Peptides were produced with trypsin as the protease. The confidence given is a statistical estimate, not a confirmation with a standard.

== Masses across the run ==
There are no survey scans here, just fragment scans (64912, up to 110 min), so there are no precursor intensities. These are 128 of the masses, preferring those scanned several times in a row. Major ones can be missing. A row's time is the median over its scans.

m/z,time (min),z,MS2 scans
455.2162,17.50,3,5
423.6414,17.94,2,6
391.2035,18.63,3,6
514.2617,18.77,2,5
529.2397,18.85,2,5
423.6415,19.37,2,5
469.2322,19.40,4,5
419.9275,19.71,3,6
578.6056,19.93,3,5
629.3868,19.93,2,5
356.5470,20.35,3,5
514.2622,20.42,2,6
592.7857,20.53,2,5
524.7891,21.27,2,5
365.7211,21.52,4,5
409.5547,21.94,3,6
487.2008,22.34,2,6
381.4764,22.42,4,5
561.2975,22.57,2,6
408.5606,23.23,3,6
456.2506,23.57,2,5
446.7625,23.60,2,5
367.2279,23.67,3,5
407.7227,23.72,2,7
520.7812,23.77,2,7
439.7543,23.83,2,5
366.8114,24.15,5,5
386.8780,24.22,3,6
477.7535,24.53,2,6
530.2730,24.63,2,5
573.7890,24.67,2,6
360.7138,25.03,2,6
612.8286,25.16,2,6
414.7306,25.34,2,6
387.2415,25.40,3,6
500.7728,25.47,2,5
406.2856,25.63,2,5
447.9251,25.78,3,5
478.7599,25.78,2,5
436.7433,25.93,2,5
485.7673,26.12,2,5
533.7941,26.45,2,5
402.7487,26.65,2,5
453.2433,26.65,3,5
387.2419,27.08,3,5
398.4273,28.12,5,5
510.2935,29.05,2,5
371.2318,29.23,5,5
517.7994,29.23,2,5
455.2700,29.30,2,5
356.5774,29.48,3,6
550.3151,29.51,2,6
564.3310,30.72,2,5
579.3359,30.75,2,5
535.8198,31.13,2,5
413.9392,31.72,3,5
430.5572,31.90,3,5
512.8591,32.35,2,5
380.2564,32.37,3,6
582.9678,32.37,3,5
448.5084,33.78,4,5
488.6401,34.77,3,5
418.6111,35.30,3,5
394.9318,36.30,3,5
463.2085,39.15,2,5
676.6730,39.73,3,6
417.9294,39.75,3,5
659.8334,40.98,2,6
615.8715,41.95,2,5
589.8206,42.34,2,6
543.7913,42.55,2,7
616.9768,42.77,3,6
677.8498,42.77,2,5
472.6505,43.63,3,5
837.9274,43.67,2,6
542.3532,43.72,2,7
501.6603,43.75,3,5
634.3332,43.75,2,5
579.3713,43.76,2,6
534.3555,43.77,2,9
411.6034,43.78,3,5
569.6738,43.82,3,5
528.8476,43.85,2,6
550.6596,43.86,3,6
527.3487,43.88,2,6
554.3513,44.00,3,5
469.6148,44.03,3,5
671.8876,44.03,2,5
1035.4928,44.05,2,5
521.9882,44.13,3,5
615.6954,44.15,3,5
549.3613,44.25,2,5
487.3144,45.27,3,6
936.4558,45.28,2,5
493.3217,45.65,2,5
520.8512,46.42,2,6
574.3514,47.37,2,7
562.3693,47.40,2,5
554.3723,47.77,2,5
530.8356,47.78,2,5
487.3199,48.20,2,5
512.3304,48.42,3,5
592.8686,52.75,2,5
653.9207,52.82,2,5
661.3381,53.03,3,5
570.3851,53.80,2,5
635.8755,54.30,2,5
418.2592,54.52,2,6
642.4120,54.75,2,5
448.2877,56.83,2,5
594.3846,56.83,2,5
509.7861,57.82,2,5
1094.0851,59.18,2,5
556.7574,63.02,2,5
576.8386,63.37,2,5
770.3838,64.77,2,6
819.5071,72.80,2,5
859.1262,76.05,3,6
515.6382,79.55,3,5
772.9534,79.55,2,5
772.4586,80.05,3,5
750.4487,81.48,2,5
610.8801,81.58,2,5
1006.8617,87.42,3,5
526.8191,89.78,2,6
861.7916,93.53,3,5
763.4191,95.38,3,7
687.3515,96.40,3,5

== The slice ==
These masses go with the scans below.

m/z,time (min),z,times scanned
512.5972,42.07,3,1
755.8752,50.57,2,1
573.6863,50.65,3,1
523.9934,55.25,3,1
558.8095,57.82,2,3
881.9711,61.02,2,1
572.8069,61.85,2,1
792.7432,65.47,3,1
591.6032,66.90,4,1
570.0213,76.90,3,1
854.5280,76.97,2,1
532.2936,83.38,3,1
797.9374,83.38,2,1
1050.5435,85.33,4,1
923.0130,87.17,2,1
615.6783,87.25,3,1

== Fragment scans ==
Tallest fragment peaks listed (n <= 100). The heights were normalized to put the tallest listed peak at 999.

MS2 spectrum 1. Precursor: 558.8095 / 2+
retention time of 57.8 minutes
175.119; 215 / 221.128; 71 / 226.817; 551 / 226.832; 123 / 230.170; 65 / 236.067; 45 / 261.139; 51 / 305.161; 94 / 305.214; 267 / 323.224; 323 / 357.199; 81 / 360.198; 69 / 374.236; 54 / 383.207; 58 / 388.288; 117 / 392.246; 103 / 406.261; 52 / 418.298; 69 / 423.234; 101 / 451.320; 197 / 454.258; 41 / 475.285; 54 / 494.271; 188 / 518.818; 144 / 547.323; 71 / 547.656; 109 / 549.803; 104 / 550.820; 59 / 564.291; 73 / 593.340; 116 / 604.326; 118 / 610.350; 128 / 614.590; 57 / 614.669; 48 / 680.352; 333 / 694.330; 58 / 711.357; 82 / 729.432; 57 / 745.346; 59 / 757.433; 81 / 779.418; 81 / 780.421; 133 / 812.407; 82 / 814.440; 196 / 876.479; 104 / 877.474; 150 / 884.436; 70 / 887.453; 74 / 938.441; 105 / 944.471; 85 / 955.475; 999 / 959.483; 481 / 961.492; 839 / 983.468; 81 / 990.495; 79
Annotation: 175.119 (y1); 360.198 (y4); 564.291 (y6); 711.357 (y7); 406.261 (b1); 610.350 (b3); 814.440 (b5); 694.330 (y7-17); 549.803 (prec-18^2+); 305.214 (cleaved tag)
Candidates: {"[TMTpro]-TFGFGAGR": 0.90}

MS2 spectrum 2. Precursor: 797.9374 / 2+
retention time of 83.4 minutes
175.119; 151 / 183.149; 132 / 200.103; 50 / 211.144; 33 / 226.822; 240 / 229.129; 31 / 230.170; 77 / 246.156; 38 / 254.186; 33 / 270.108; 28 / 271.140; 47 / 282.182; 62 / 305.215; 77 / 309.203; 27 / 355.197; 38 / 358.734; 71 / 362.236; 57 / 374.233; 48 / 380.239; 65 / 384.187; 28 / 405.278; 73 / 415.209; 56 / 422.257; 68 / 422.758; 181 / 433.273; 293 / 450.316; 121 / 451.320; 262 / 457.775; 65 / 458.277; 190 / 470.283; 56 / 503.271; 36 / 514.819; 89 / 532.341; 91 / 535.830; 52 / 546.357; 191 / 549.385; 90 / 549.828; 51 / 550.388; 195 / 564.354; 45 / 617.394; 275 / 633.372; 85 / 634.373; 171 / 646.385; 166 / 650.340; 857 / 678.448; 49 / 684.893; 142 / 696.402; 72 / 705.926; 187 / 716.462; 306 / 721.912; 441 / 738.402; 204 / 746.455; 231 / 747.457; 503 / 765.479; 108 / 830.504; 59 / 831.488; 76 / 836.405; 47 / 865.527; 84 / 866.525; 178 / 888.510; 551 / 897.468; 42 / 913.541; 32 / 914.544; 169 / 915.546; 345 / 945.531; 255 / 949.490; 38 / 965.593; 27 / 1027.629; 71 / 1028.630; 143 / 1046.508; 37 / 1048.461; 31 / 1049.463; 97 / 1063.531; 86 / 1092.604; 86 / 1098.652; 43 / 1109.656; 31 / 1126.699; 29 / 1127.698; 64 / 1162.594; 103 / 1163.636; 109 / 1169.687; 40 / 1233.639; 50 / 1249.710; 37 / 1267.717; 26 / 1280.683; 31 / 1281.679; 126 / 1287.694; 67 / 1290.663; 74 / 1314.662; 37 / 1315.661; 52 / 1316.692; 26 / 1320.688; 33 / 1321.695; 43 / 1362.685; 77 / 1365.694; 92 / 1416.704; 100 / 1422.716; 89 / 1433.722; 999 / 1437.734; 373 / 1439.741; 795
Annotation: 175.119 (y1); 246.156 (y2); 503.271 (y4); 650.340 (y5); 836.405 (y7); 949.490 (y8); 1063.531 (y9); 1162.594 (y10); 1233.639 (y11); 362.236 (b1); 433.273 (b2); 532.341 (b3); 646.385 (b4); 830.504 (b6); 945.531 (b7); 1092.604 (b8); 1163.636 (b9); 229.129 (y2-17); 415.209 (y3-17); 1046.508 (y9-17); 405.278 (a2); 305.215 (cleaved tag)
Candidates: {"[TMTpro]-GAVNLADFAWAR": 0.99}

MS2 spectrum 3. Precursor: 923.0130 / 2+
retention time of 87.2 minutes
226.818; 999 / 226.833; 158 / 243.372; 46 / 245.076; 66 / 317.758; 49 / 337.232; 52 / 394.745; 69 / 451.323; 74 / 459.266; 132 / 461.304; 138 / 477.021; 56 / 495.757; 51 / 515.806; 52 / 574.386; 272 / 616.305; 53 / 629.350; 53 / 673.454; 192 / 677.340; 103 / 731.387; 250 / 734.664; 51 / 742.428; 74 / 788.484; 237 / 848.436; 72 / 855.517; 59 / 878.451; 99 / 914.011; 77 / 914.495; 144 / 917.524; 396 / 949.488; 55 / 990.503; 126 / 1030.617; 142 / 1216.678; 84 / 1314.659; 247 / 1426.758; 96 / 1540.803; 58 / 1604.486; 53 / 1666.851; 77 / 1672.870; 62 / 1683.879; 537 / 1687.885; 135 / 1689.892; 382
Annotation: 629.350 (y5); 742.428 (y6); 855.517 (y7); 1426.758 (y12); 677.340 (b3); 990.503 (b6); 1216.678 (b8); 1540.803 (b11-17); 914.011 (prec-18^2+); 914.495 (prec-17^2+)
Candidates: {"[TMTpro]-NEEALELLFGHLR": 0.90}
Apparently also in the isolation window: [TMTpro]-GVIVDELVSTAPNAM[Oxidation]AFPSMQIR/3 at m/z 922.82, with 461.304 (b2); 574.386 (b3); 673.454 (b4); 731.387 (y6); 788.484 (b5); 878.451 (y7); 917.524 (b6); 949.488 (y8)

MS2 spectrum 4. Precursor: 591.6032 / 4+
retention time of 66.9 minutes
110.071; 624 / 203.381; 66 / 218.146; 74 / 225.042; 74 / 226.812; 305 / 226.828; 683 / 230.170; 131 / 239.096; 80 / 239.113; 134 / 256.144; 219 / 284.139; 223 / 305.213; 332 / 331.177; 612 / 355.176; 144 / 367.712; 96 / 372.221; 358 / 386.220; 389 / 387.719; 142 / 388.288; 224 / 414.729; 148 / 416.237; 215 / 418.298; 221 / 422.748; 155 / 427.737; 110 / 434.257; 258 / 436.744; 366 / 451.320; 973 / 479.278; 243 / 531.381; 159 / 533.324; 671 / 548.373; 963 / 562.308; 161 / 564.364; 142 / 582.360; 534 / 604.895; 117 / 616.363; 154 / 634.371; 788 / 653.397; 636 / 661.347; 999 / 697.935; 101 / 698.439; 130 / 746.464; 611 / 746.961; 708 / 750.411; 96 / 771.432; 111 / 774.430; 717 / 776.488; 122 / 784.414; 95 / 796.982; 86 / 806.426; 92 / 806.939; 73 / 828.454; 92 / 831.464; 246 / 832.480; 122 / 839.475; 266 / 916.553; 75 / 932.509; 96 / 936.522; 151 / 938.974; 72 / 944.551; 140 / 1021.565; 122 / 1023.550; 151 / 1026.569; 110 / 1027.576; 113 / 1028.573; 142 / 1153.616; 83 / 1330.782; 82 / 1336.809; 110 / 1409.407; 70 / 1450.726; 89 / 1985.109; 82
Annotation: 451.320 (y1); 548.373 (y2); 776.488 (y4); 604.895 (y5^2+); 697.935 (y6^2+); 746.464 (y7^2+); 796.982 (y8^2+); 418.298 (b1); 533.324 (b2); 634.371 (b3); 771.432 (b4); 386.220 (b4^2+); 436.744 (b5^2+); 616.363 (b3-18); 427.737 (b5-18^2+); 831.464 (int PWK[TMTpro]D); 944.551 (int PWK[TMTpro]DL); 110.071 (imm. H); 305.213 (cleaved tag); 698.439 (y6^2+ 13C); 746.961 (y7^2+ 13C)
Candidates: {"[TMTpro]-IDTHTPWK[TMTpro]DLPK[TMTpro]": 0.99}

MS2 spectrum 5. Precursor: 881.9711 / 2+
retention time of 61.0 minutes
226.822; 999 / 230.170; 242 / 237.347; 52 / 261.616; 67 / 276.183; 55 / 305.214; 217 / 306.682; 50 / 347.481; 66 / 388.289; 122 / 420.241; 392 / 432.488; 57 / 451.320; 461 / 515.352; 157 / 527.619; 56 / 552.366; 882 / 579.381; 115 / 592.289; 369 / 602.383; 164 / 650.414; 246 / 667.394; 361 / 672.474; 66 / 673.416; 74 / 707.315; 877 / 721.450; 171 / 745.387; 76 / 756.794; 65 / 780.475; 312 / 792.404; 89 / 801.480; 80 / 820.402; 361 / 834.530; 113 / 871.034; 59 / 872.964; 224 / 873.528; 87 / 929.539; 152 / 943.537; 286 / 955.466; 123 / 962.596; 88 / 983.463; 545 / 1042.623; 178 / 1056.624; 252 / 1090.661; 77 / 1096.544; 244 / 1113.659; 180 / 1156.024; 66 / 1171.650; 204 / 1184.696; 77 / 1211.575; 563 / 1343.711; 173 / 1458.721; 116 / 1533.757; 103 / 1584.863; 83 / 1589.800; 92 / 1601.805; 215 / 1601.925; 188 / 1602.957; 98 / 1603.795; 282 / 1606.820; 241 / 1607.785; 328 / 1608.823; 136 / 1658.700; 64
Annotation: 451.320 (y1); 552.366 (y2); 667.394 (y3); 780.475 (y4); 943.537 (y5); 1056.624 (y6); 1171.650 (y7); 1343.711 (y9); 420.241 (b1); 592.289 (b3); 707.315 (b4); 820.402 (b5); 983.463 (b6); 1096.544 (b7); 1211.575 (b8); 792.404 (a5); 955.466 (a6); 872.964 (prec-18^2+); 305.214 (cleaved tag)
Candidates: {"[TMTpro]-DGDDIYLDTK[TMTpro]": 0.99}
Apparently also in the isolation window: [TMTpro]-PLSAQQLAAQK[TMTpro]/2 at m/z 882.04, with 515.352 (b2); 579.381 (y2); 602.383 (b3); 650.414 (y3); 673.416 (b4); 721.450 (y4); 801.480 (b5); 834.530 (y5); 929.539 (b6); 962.596 (y6); 1042.623 (b7); 1113.659 (b8); 1184.696 (b9)

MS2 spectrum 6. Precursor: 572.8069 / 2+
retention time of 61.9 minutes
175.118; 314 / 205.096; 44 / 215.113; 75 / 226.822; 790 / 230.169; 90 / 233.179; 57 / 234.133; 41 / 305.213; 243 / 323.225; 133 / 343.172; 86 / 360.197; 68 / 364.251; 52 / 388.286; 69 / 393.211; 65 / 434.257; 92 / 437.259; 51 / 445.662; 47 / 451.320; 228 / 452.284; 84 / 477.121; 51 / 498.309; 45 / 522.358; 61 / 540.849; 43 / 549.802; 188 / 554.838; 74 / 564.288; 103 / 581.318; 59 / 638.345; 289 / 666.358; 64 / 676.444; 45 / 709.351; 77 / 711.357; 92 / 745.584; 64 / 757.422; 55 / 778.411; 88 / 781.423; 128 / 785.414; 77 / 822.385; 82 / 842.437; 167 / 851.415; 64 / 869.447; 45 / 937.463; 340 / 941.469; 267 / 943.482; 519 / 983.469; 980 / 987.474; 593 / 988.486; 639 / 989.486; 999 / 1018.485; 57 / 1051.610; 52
Relative to scan 1, this peptide measures about 27.99 Da heavier. Recurring here: that scan's y1, y4, y6 and y7. Moved by the same mass: scan 1's b1 to 434.257, b3 to 638.345, b5 to 842.437.
Annotation: 175.118 (y1); 360.197 (y4); 564.288 (y6); 711.357 (y7); 434.257 (b1); 581.318 (b2); 638.345 (b3); 785.414 (b4); 842.437 (b5); 215.113 (y2-17); 343.172 (y4-17); 757.422 (a4); 305.213 (cleaved tag)
Candidates: {"[TMTpro]-T[Formyl]FGFGAGR": 0.90}

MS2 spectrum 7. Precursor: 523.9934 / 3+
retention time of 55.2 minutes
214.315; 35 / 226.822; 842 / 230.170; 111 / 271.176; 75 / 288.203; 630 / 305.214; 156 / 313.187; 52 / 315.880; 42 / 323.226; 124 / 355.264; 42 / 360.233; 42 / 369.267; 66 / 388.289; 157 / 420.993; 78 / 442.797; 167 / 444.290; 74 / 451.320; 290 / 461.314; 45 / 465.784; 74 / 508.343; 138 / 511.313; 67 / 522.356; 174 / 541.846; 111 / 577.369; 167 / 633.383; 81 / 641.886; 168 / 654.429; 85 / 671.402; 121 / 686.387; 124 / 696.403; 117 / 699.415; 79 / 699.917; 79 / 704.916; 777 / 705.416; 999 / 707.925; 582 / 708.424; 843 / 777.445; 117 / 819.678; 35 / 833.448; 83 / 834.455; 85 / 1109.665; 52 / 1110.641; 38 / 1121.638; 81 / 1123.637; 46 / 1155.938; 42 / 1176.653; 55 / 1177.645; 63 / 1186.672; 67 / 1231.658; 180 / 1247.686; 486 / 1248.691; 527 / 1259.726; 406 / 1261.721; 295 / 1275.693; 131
Annotation: 288.203 (y2); 686.387 (y6); 833.448 (y7); 369.267 (b1^2+); 442.797 (b2^2+); 541.846 (b4^2+); 577.369 (b5^2+); 641.886 (b6^2+); 271.176 (y2-17); 633.383 (b6-17^2+); 305.214 (cleaved tag); 834.455 (y7 13C)
Candidates: {"[TMTpro]-K[TMTpro]FPTAEIR": 0.95}

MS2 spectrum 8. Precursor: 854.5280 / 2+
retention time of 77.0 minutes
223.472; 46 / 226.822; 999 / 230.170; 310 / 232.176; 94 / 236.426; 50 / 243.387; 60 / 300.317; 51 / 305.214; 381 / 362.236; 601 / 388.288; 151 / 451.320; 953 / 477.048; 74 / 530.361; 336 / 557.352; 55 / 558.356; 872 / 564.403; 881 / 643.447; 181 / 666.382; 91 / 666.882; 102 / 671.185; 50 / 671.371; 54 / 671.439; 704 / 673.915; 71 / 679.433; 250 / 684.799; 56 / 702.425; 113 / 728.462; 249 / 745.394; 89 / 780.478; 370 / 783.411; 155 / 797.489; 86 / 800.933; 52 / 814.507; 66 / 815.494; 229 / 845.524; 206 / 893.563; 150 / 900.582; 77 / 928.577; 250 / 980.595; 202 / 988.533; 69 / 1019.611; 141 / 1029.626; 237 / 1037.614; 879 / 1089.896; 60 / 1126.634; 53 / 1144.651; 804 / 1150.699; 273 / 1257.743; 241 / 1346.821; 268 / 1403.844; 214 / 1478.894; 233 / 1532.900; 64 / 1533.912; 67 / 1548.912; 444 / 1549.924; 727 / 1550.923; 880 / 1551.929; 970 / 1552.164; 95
Annotation: 451.320 (y1); 564.403 (y2); 679.433 (y3); 780.478 (y4); 893.563 (y5); 980.595 (y6); 1037.614 (y7); 1150.699 (y8); 1346.821 (y10); 673.915 (y10^2+); 362.236 (b1); 558.356 (b3); 671.439 (b4); 728.462 (b5); 815.494 (b6); 928.577 (b7); 1029.626 (b8); 1144.651 (b9); 1257.743 (b10); 1019.611 (y7-18); 797.489 (b6-18); 1126.634 (b9-18); 530.361 (a3); 643.447 (a4); 900.582 (a7); 845.524 (prec-18^2+); 305.214 (cleaved tag)
Candidates: {"[TMTpro]-GPVIGSLTDIK[TMTpro]": 0.99}

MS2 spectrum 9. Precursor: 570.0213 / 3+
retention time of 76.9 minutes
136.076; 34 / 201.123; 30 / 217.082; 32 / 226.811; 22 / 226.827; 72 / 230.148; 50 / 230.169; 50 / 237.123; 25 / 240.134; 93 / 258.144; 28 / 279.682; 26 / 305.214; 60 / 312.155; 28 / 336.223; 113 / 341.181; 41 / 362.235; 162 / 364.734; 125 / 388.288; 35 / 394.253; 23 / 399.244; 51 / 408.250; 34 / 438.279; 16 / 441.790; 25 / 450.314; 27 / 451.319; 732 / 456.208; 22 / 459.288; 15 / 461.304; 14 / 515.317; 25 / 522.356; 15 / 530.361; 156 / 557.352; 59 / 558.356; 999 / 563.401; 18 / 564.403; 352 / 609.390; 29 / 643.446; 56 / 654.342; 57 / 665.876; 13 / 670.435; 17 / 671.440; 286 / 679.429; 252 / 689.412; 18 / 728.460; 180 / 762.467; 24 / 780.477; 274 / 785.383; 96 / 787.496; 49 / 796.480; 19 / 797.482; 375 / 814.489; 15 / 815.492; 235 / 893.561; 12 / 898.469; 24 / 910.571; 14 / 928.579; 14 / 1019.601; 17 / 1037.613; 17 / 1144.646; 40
Same neutral mass as scan 8, at another charge and at about the same time. Shared peaks include scan 8's b7, b9, y1, y2, y3, y4, y5 and y7.
Annotation: 451.319 (y1); 564.403 (y2); 679.429 (y3); 780.477 (y4); 893.561 (y5); 1037.613 (y7); 362.235 (b1); 459.288 (b2); 558.356 (b3); 671.440 (b4); 728.460 (b5); 815.492 (b6); 928.579 (b7); 1144.646 (b9); 762.467 (y4-18); 438.279 (y5-18^2+); 1019.601 (y7-18); 797.482 (b6-18); 910.571 (b7-18); 530.361 (a3); 643.446 (a4); 787.496 (a6); 201.123 (int SL); 217.082 (int TD); 240.134 (int IGS-18); 258.144 (int IGS); 305.214 (cleaved tag)
Candidates: {"[TMTpro]-GPVIGSLTDIK[TMTpro]": 0.99}

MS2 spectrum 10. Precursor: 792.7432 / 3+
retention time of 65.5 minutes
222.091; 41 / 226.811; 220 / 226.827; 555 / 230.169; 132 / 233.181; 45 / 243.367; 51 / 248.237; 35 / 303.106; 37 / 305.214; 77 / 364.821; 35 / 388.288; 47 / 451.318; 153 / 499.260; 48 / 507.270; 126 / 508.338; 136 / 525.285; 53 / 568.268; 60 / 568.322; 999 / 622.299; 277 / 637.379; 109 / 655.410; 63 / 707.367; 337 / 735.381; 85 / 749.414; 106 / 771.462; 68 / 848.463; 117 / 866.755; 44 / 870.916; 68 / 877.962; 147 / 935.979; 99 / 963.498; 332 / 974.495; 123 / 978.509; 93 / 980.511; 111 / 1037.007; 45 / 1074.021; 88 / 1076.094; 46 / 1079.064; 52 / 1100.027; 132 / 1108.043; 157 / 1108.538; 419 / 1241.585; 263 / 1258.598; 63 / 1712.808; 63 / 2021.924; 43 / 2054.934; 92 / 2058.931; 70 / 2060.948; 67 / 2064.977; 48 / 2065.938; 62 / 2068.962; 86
Annotation: 451.318 (y1); 508.338 (y2); 637.379 (y3); 568.322 (y7^2+); 707.367 (y9^2+); 877.962 (y12^2+); 507.270 (b2); 622.299 (b3); 735.381 (b4); 848.463 (b5); 963.498 (b6); 1241.585 (b8); 1108.538 (b7-18); 499.260 (int DIRN); 305.214 (cleaved tag)
Candidates: {"[TMTpro]-SDDLLDYDIRNDEGK[TMTpro]": 0.99}

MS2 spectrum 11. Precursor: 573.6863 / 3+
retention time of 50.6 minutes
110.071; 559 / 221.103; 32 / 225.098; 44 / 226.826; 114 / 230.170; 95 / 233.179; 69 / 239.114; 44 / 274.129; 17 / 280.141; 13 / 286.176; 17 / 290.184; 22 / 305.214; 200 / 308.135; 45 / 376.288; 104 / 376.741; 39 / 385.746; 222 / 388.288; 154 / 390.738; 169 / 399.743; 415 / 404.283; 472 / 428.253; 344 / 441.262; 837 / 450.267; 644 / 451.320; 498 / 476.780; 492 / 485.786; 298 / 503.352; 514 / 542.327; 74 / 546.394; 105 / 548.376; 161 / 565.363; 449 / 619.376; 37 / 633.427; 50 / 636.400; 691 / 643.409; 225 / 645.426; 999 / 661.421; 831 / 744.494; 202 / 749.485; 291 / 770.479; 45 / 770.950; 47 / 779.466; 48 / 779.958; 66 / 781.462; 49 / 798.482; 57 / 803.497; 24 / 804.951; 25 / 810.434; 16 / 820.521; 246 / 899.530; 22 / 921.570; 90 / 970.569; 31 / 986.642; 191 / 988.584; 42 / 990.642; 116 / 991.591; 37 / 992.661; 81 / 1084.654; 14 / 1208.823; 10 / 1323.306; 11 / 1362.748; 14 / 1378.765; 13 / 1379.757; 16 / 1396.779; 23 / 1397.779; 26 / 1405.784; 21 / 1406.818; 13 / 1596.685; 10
Annotation: 451.320 (y1); 565.363 (y2); 636.400 (y3); 749.485 (y4); 820.521 (y5); 921.570 (y6); 661.421 (b4); 798.482 (b5); 399.743 (b5^2+); 899.530 (b6); 450.267 (b6^2+); 970.569 (b7); 485.786 (b7^2+); 542.327 (b8^2+); 619.376 (y3-17); 803.497 (y5-17); 643.409 (b4-18); 390.738 (b5-18^2+); 441.262 (b6-18^2+); 476.780 (b7-18^2+); 546.394 (a3); 633.427 (a4); 770.479 (a5); 221.103 (int HT-18); 225.098 (int SH); 239.114 (int HT); 286.176 (int TAI); 110.071 (imm. H); 305.214 (cleaved tag)
Candidates: {"[TMTpro]-LGVSHTAIANK[TMTpro]": 0.99}

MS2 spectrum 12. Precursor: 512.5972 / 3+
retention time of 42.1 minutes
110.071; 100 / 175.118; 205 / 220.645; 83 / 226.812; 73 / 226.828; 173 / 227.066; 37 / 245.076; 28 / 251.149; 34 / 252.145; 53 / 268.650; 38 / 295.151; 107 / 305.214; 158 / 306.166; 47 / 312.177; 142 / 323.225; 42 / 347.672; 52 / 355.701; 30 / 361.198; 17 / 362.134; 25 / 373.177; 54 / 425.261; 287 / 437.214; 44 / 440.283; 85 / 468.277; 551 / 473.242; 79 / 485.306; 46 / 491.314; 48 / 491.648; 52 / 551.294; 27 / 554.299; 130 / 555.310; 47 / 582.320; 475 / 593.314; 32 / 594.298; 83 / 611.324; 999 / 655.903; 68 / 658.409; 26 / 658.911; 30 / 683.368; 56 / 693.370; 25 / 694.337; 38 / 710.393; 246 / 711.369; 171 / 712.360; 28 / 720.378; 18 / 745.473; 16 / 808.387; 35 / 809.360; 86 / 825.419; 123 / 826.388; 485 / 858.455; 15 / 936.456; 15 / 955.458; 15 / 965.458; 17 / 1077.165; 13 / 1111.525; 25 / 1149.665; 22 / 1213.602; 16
Annotation: 175.118 (y1); 312.177 (y2); 425.261 (y3); 554.299 (y4); 611.324 (y5); 306.166 (y5^2+); 710.393 (y6); 355.701 (y6^2+); 825.419 (y7); 468.277 (b1); 582.320 (b2); 711.369 (b3); 826.388 (b4); 1111.525 (b7); 295.151 (y2-17); 268.650 (y4-18^2+); 593.314 (y5-18); 594.298 (y5-17); 693.370 (y6-17); 936.456 (y8-18); 694.337 (b3-17); 809.360 (b4-17); 965.458 (b6-17); 440.283 (a1); 683.368 (a3); 227.066 (int ED-18); 245.076 (int ED); 251.149 (int LH); 437.214 (int GELH); 110.071 (imm. H); 305.214 (cleaved tag)
Candidates: {"[TMTpro]-YNEDVGELHR": 0.99}

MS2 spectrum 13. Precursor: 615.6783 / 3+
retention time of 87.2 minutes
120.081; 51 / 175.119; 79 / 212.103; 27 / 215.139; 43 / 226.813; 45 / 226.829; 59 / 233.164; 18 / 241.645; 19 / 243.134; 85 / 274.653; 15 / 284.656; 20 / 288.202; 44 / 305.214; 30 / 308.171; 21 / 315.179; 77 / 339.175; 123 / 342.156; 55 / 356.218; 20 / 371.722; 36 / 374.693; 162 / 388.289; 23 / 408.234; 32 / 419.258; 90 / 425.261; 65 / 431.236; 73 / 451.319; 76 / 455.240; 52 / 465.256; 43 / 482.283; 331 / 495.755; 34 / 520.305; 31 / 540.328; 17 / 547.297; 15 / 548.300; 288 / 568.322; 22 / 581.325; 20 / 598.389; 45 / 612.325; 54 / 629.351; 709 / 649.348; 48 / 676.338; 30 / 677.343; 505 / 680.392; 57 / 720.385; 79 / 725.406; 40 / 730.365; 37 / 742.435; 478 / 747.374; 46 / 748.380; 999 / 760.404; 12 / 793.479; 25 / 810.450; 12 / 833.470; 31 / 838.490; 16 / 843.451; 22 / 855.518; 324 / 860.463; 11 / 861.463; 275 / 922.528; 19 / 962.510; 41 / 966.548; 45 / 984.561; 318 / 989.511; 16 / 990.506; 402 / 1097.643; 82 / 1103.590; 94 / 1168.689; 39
Same neutral mass as scan 3, in a different charge state and at about the same time. Recurring here: scan 3's b3, b6, y5, y6 and y7.
Annotation: 175.119 (y1); 288.202 (y2); 425.261 (y3); 482.283 (y4); 241.645 (y4^2+); 629.351 (y5); 315.179 (y5^2+); 742.435 (y6); 371.722 (y6^2+); 855.518 (y7); 984.561 (y8); 1097.643 (y9); 1168.689 (y10); 419.258 (b1); 548.300 (b2); 677.343 (b3); 748.380 (b4); 861.463 (b5); 990.506 (b6); 1103.590 (b7); 408.234 (y3-17); 465.256 (y4-17); 612.325 (y5-17); 725.406 (y6-17); 838.490 (y7-17); 966.548 (y8-18); 730.365 (b4-18); 843.451 (b5-18); 520.305 (a2); 649.348 (a3); 720.385 (a4); 833.470 (a5); 962.510 (a6); 215.139 (int LE-28); 243.134 (int LE); 308.171 (int GHL); 342.156 (int FGH); 356.218 (int LEL); 455.240 (int LFGH); 120.081 (imm. F); 305.214 (cleaved tag)
Candidates: {"[TMTpro]-NEEALELLFGHLR": 0.99}

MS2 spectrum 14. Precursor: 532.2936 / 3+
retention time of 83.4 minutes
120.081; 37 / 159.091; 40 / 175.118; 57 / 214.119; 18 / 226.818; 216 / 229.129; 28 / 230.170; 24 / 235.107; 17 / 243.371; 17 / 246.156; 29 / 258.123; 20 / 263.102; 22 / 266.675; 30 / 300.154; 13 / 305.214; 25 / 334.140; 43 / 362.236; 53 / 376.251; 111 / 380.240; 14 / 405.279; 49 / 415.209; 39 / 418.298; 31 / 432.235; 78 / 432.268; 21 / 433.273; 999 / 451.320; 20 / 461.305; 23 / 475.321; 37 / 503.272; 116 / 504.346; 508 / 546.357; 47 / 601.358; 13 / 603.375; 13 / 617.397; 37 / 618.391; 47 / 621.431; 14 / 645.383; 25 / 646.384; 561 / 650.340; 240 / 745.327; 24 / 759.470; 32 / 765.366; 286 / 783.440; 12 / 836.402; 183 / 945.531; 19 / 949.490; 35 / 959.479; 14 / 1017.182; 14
Same neutral mass as scan 2, at another charge and at about the same time. Shared peaks include that scan's b4, b7, y1, y2, y4, y5, y7 and y8.
Annotation: 175.118 (y1); 246.156 (y2); 432.235 (y3); 503.272 (y4); 650.340 (y5); 765.366 (y6); 836.402 (y7); 949.490 (y8); 362.236 (b1); 433.273 (b2); 646.384 (b4); 759.470 (b5); 945.531 (b7); 229.129 (y2-17); 415.209 (y3-17); 405.279 (a2); 504.346 (a3); 618.391 (a4); 214.119 (int VN); 235.107 (int DF-28); 258.123 (int AW); 263.102 (int DF); 300.154 (int LAD); 334.140 (int ADF); 120.081 (imm. F); 159.091 (imm. W); 305.214 (cleaved tag)
Candidates: {"[TMTpro]-GAVNLADFAWAR": 0.99}

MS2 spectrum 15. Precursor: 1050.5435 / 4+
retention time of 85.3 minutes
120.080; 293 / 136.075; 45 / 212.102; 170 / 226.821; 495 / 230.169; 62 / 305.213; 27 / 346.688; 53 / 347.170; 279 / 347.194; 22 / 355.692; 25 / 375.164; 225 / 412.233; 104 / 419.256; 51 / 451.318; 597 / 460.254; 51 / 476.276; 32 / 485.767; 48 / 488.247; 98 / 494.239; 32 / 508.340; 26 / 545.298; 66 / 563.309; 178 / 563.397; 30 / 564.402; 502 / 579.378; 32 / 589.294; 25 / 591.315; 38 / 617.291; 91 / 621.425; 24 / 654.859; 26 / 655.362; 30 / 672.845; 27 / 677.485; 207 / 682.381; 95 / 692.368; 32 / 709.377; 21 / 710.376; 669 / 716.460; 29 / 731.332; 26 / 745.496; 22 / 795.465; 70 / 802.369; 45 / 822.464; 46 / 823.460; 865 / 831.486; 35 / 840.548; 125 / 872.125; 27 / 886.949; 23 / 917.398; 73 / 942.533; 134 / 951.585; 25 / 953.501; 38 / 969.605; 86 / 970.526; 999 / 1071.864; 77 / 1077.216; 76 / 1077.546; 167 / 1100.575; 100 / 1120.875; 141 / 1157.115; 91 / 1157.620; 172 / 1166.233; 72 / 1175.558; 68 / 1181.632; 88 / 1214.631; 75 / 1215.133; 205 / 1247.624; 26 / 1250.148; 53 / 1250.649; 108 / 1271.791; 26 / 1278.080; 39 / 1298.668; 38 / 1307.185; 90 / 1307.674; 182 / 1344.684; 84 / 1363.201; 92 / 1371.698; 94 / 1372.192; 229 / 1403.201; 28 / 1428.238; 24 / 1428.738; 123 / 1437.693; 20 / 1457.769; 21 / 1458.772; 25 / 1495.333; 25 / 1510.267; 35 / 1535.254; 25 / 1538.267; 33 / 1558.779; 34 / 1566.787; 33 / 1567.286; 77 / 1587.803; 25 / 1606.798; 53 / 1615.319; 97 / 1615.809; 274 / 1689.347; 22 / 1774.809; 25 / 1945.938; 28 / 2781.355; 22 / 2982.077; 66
Annotation: 451.318 (y1); 564.402 (y2); 677.485 (y3); 840.548 (y4); 969.605 (y5); 654.859 (y8^2+); 1100.575 (y16^2+); 1157.115 (y17^2+); 1214.631 (y18^2+); 1250.148 (y19^2+); 1307.185 (y20^2+); 1371.698 (y21^2+); 1428.238 (y22^2+); 1538.267 (y24^2+); 1566.787 (y25^2+); 1615.319 (y26^2+); 1077.216 (y26^3+); 419.256 (b1); 476.276 (b2); 563.309 (b3); 710.376 (b4); 823.460 (b5); 970.526 (b6); 1181.632 (b9); 1344.684 (b10); 1457.769 (b11); 951.585 (y5-18); 1298.668 (y20-17^2+); 545.298 (b3-18); 692.368 (b4-18); 953.501 (b6-17); 1437.693 (b24-17^2+); 1606.798 (b27-18^2+); 682.381 (a4); 795.465 (a5); 942.533 (a6); 212.102 (int PGG); 375.164 (int PGGY); 488.247 (int PGGYI); 617.291 (int PGGYIE); 120.080 (imm. F); 136.075 (imm. Y); 305.213 (cleaved tag); 655.362 (y8^2+ 13C); 1077.546 (y26^3+ 13C); 1157.620 (y17^2+ 13C); 1215.133 (y18^2+ 13C); 1250.649 (y19^2+ 13C); 1372.192 (y21^2+ 13C); 1458.772 (b11 13C); 1567.286 (y25^2+ 13C); 1615.809 (y26^2+ 13C)
Candidates: {"[TMTpro]-NGSFLFPGGYIENADLSSYRPITSHSDEYLIK[TMTpro]": 0.99}

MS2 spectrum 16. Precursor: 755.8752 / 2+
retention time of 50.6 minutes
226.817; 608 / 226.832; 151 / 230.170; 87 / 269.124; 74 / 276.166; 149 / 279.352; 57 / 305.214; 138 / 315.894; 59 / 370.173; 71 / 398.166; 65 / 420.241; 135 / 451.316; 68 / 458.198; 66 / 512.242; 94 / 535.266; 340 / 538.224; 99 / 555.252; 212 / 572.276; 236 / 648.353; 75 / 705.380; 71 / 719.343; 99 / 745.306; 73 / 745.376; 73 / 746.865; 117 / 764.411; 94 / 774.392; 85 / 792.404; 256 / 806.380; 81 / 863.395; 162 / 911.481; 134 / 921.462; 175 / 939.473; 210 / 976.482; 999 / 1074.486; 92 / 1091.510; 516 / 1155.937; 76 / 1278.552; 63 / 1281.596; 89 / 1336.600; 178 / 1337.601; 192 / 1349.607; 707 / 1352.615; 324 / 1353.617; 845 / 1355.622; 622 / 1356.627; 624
Annotation: 572.276 (y5); 719.343 (y6); 806.380 (y7); 863.395 (y8); 976.482 (y9); 1091.510 (y10); 420.241 (b1); 535.266 (b2); 648.353 (b3); 705.380 (b4); 792.404 (b5); 939.473 (b6); 458.198 (y4-17); 555.252 (y5-17); 1074.486 (y10-17); 774.392 (b5-18); 921.462 (b6-18); 764.411 (a5); 911.481 (a6); 746.865 (prec-18^2+); 269.124 (int PNG); 398.166 (int PNGE); 305.214 (cleaved tag)
Candidates: {"[TMTpro]-DDIGSFPNGER": 0.99}

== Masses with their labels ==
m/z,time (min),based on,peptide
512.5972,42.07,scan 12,[TMTpro]-YNEDVGELHR
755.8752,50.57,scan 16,[TMTpro]-DDIGSFPNGER
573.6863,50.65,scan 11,[TMTpro]-LGVSHTAIANK[TMTpro]
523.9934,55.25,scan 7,[TMTpro]-K[TMTpro]FPTAEIR
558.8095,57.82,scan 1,[TMTpro]-TFGFGAGR
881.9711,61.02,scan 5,[TMTpro]-DGDDIYLDTK[TMTpro]
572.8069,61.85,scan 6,[TMTpro]-T[Formyl]FGFGAGR
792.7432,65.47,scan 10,[TMTpro]-SDDLLDYDIRNDEGK[TMTpro]
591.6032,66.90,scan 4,[TMTpro]-IDTHTPWK[TMTpro]DLPK[TMTpro]
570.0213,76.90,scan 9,[TMTpro]-GPVIGSLTDIK[TMTpro]
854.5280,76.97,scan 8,[TMTpro]-GPVIGSLTDIK[TMTpro]
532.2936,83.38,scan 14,[TMTpro]-GAVNLADFAWAR
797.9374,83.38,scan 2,[TMTpro]-GAVNLADFAWAR
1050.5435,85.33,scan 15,[TMTpro]-NGSFLFPGGYIENADLSSYRPITSHSDEYLIK[TMTpro]
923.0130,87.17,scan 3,[TMTpro]-NEEALELLFGHLR
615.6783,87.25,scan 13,[TMTpro]-NEEALELLFGHLR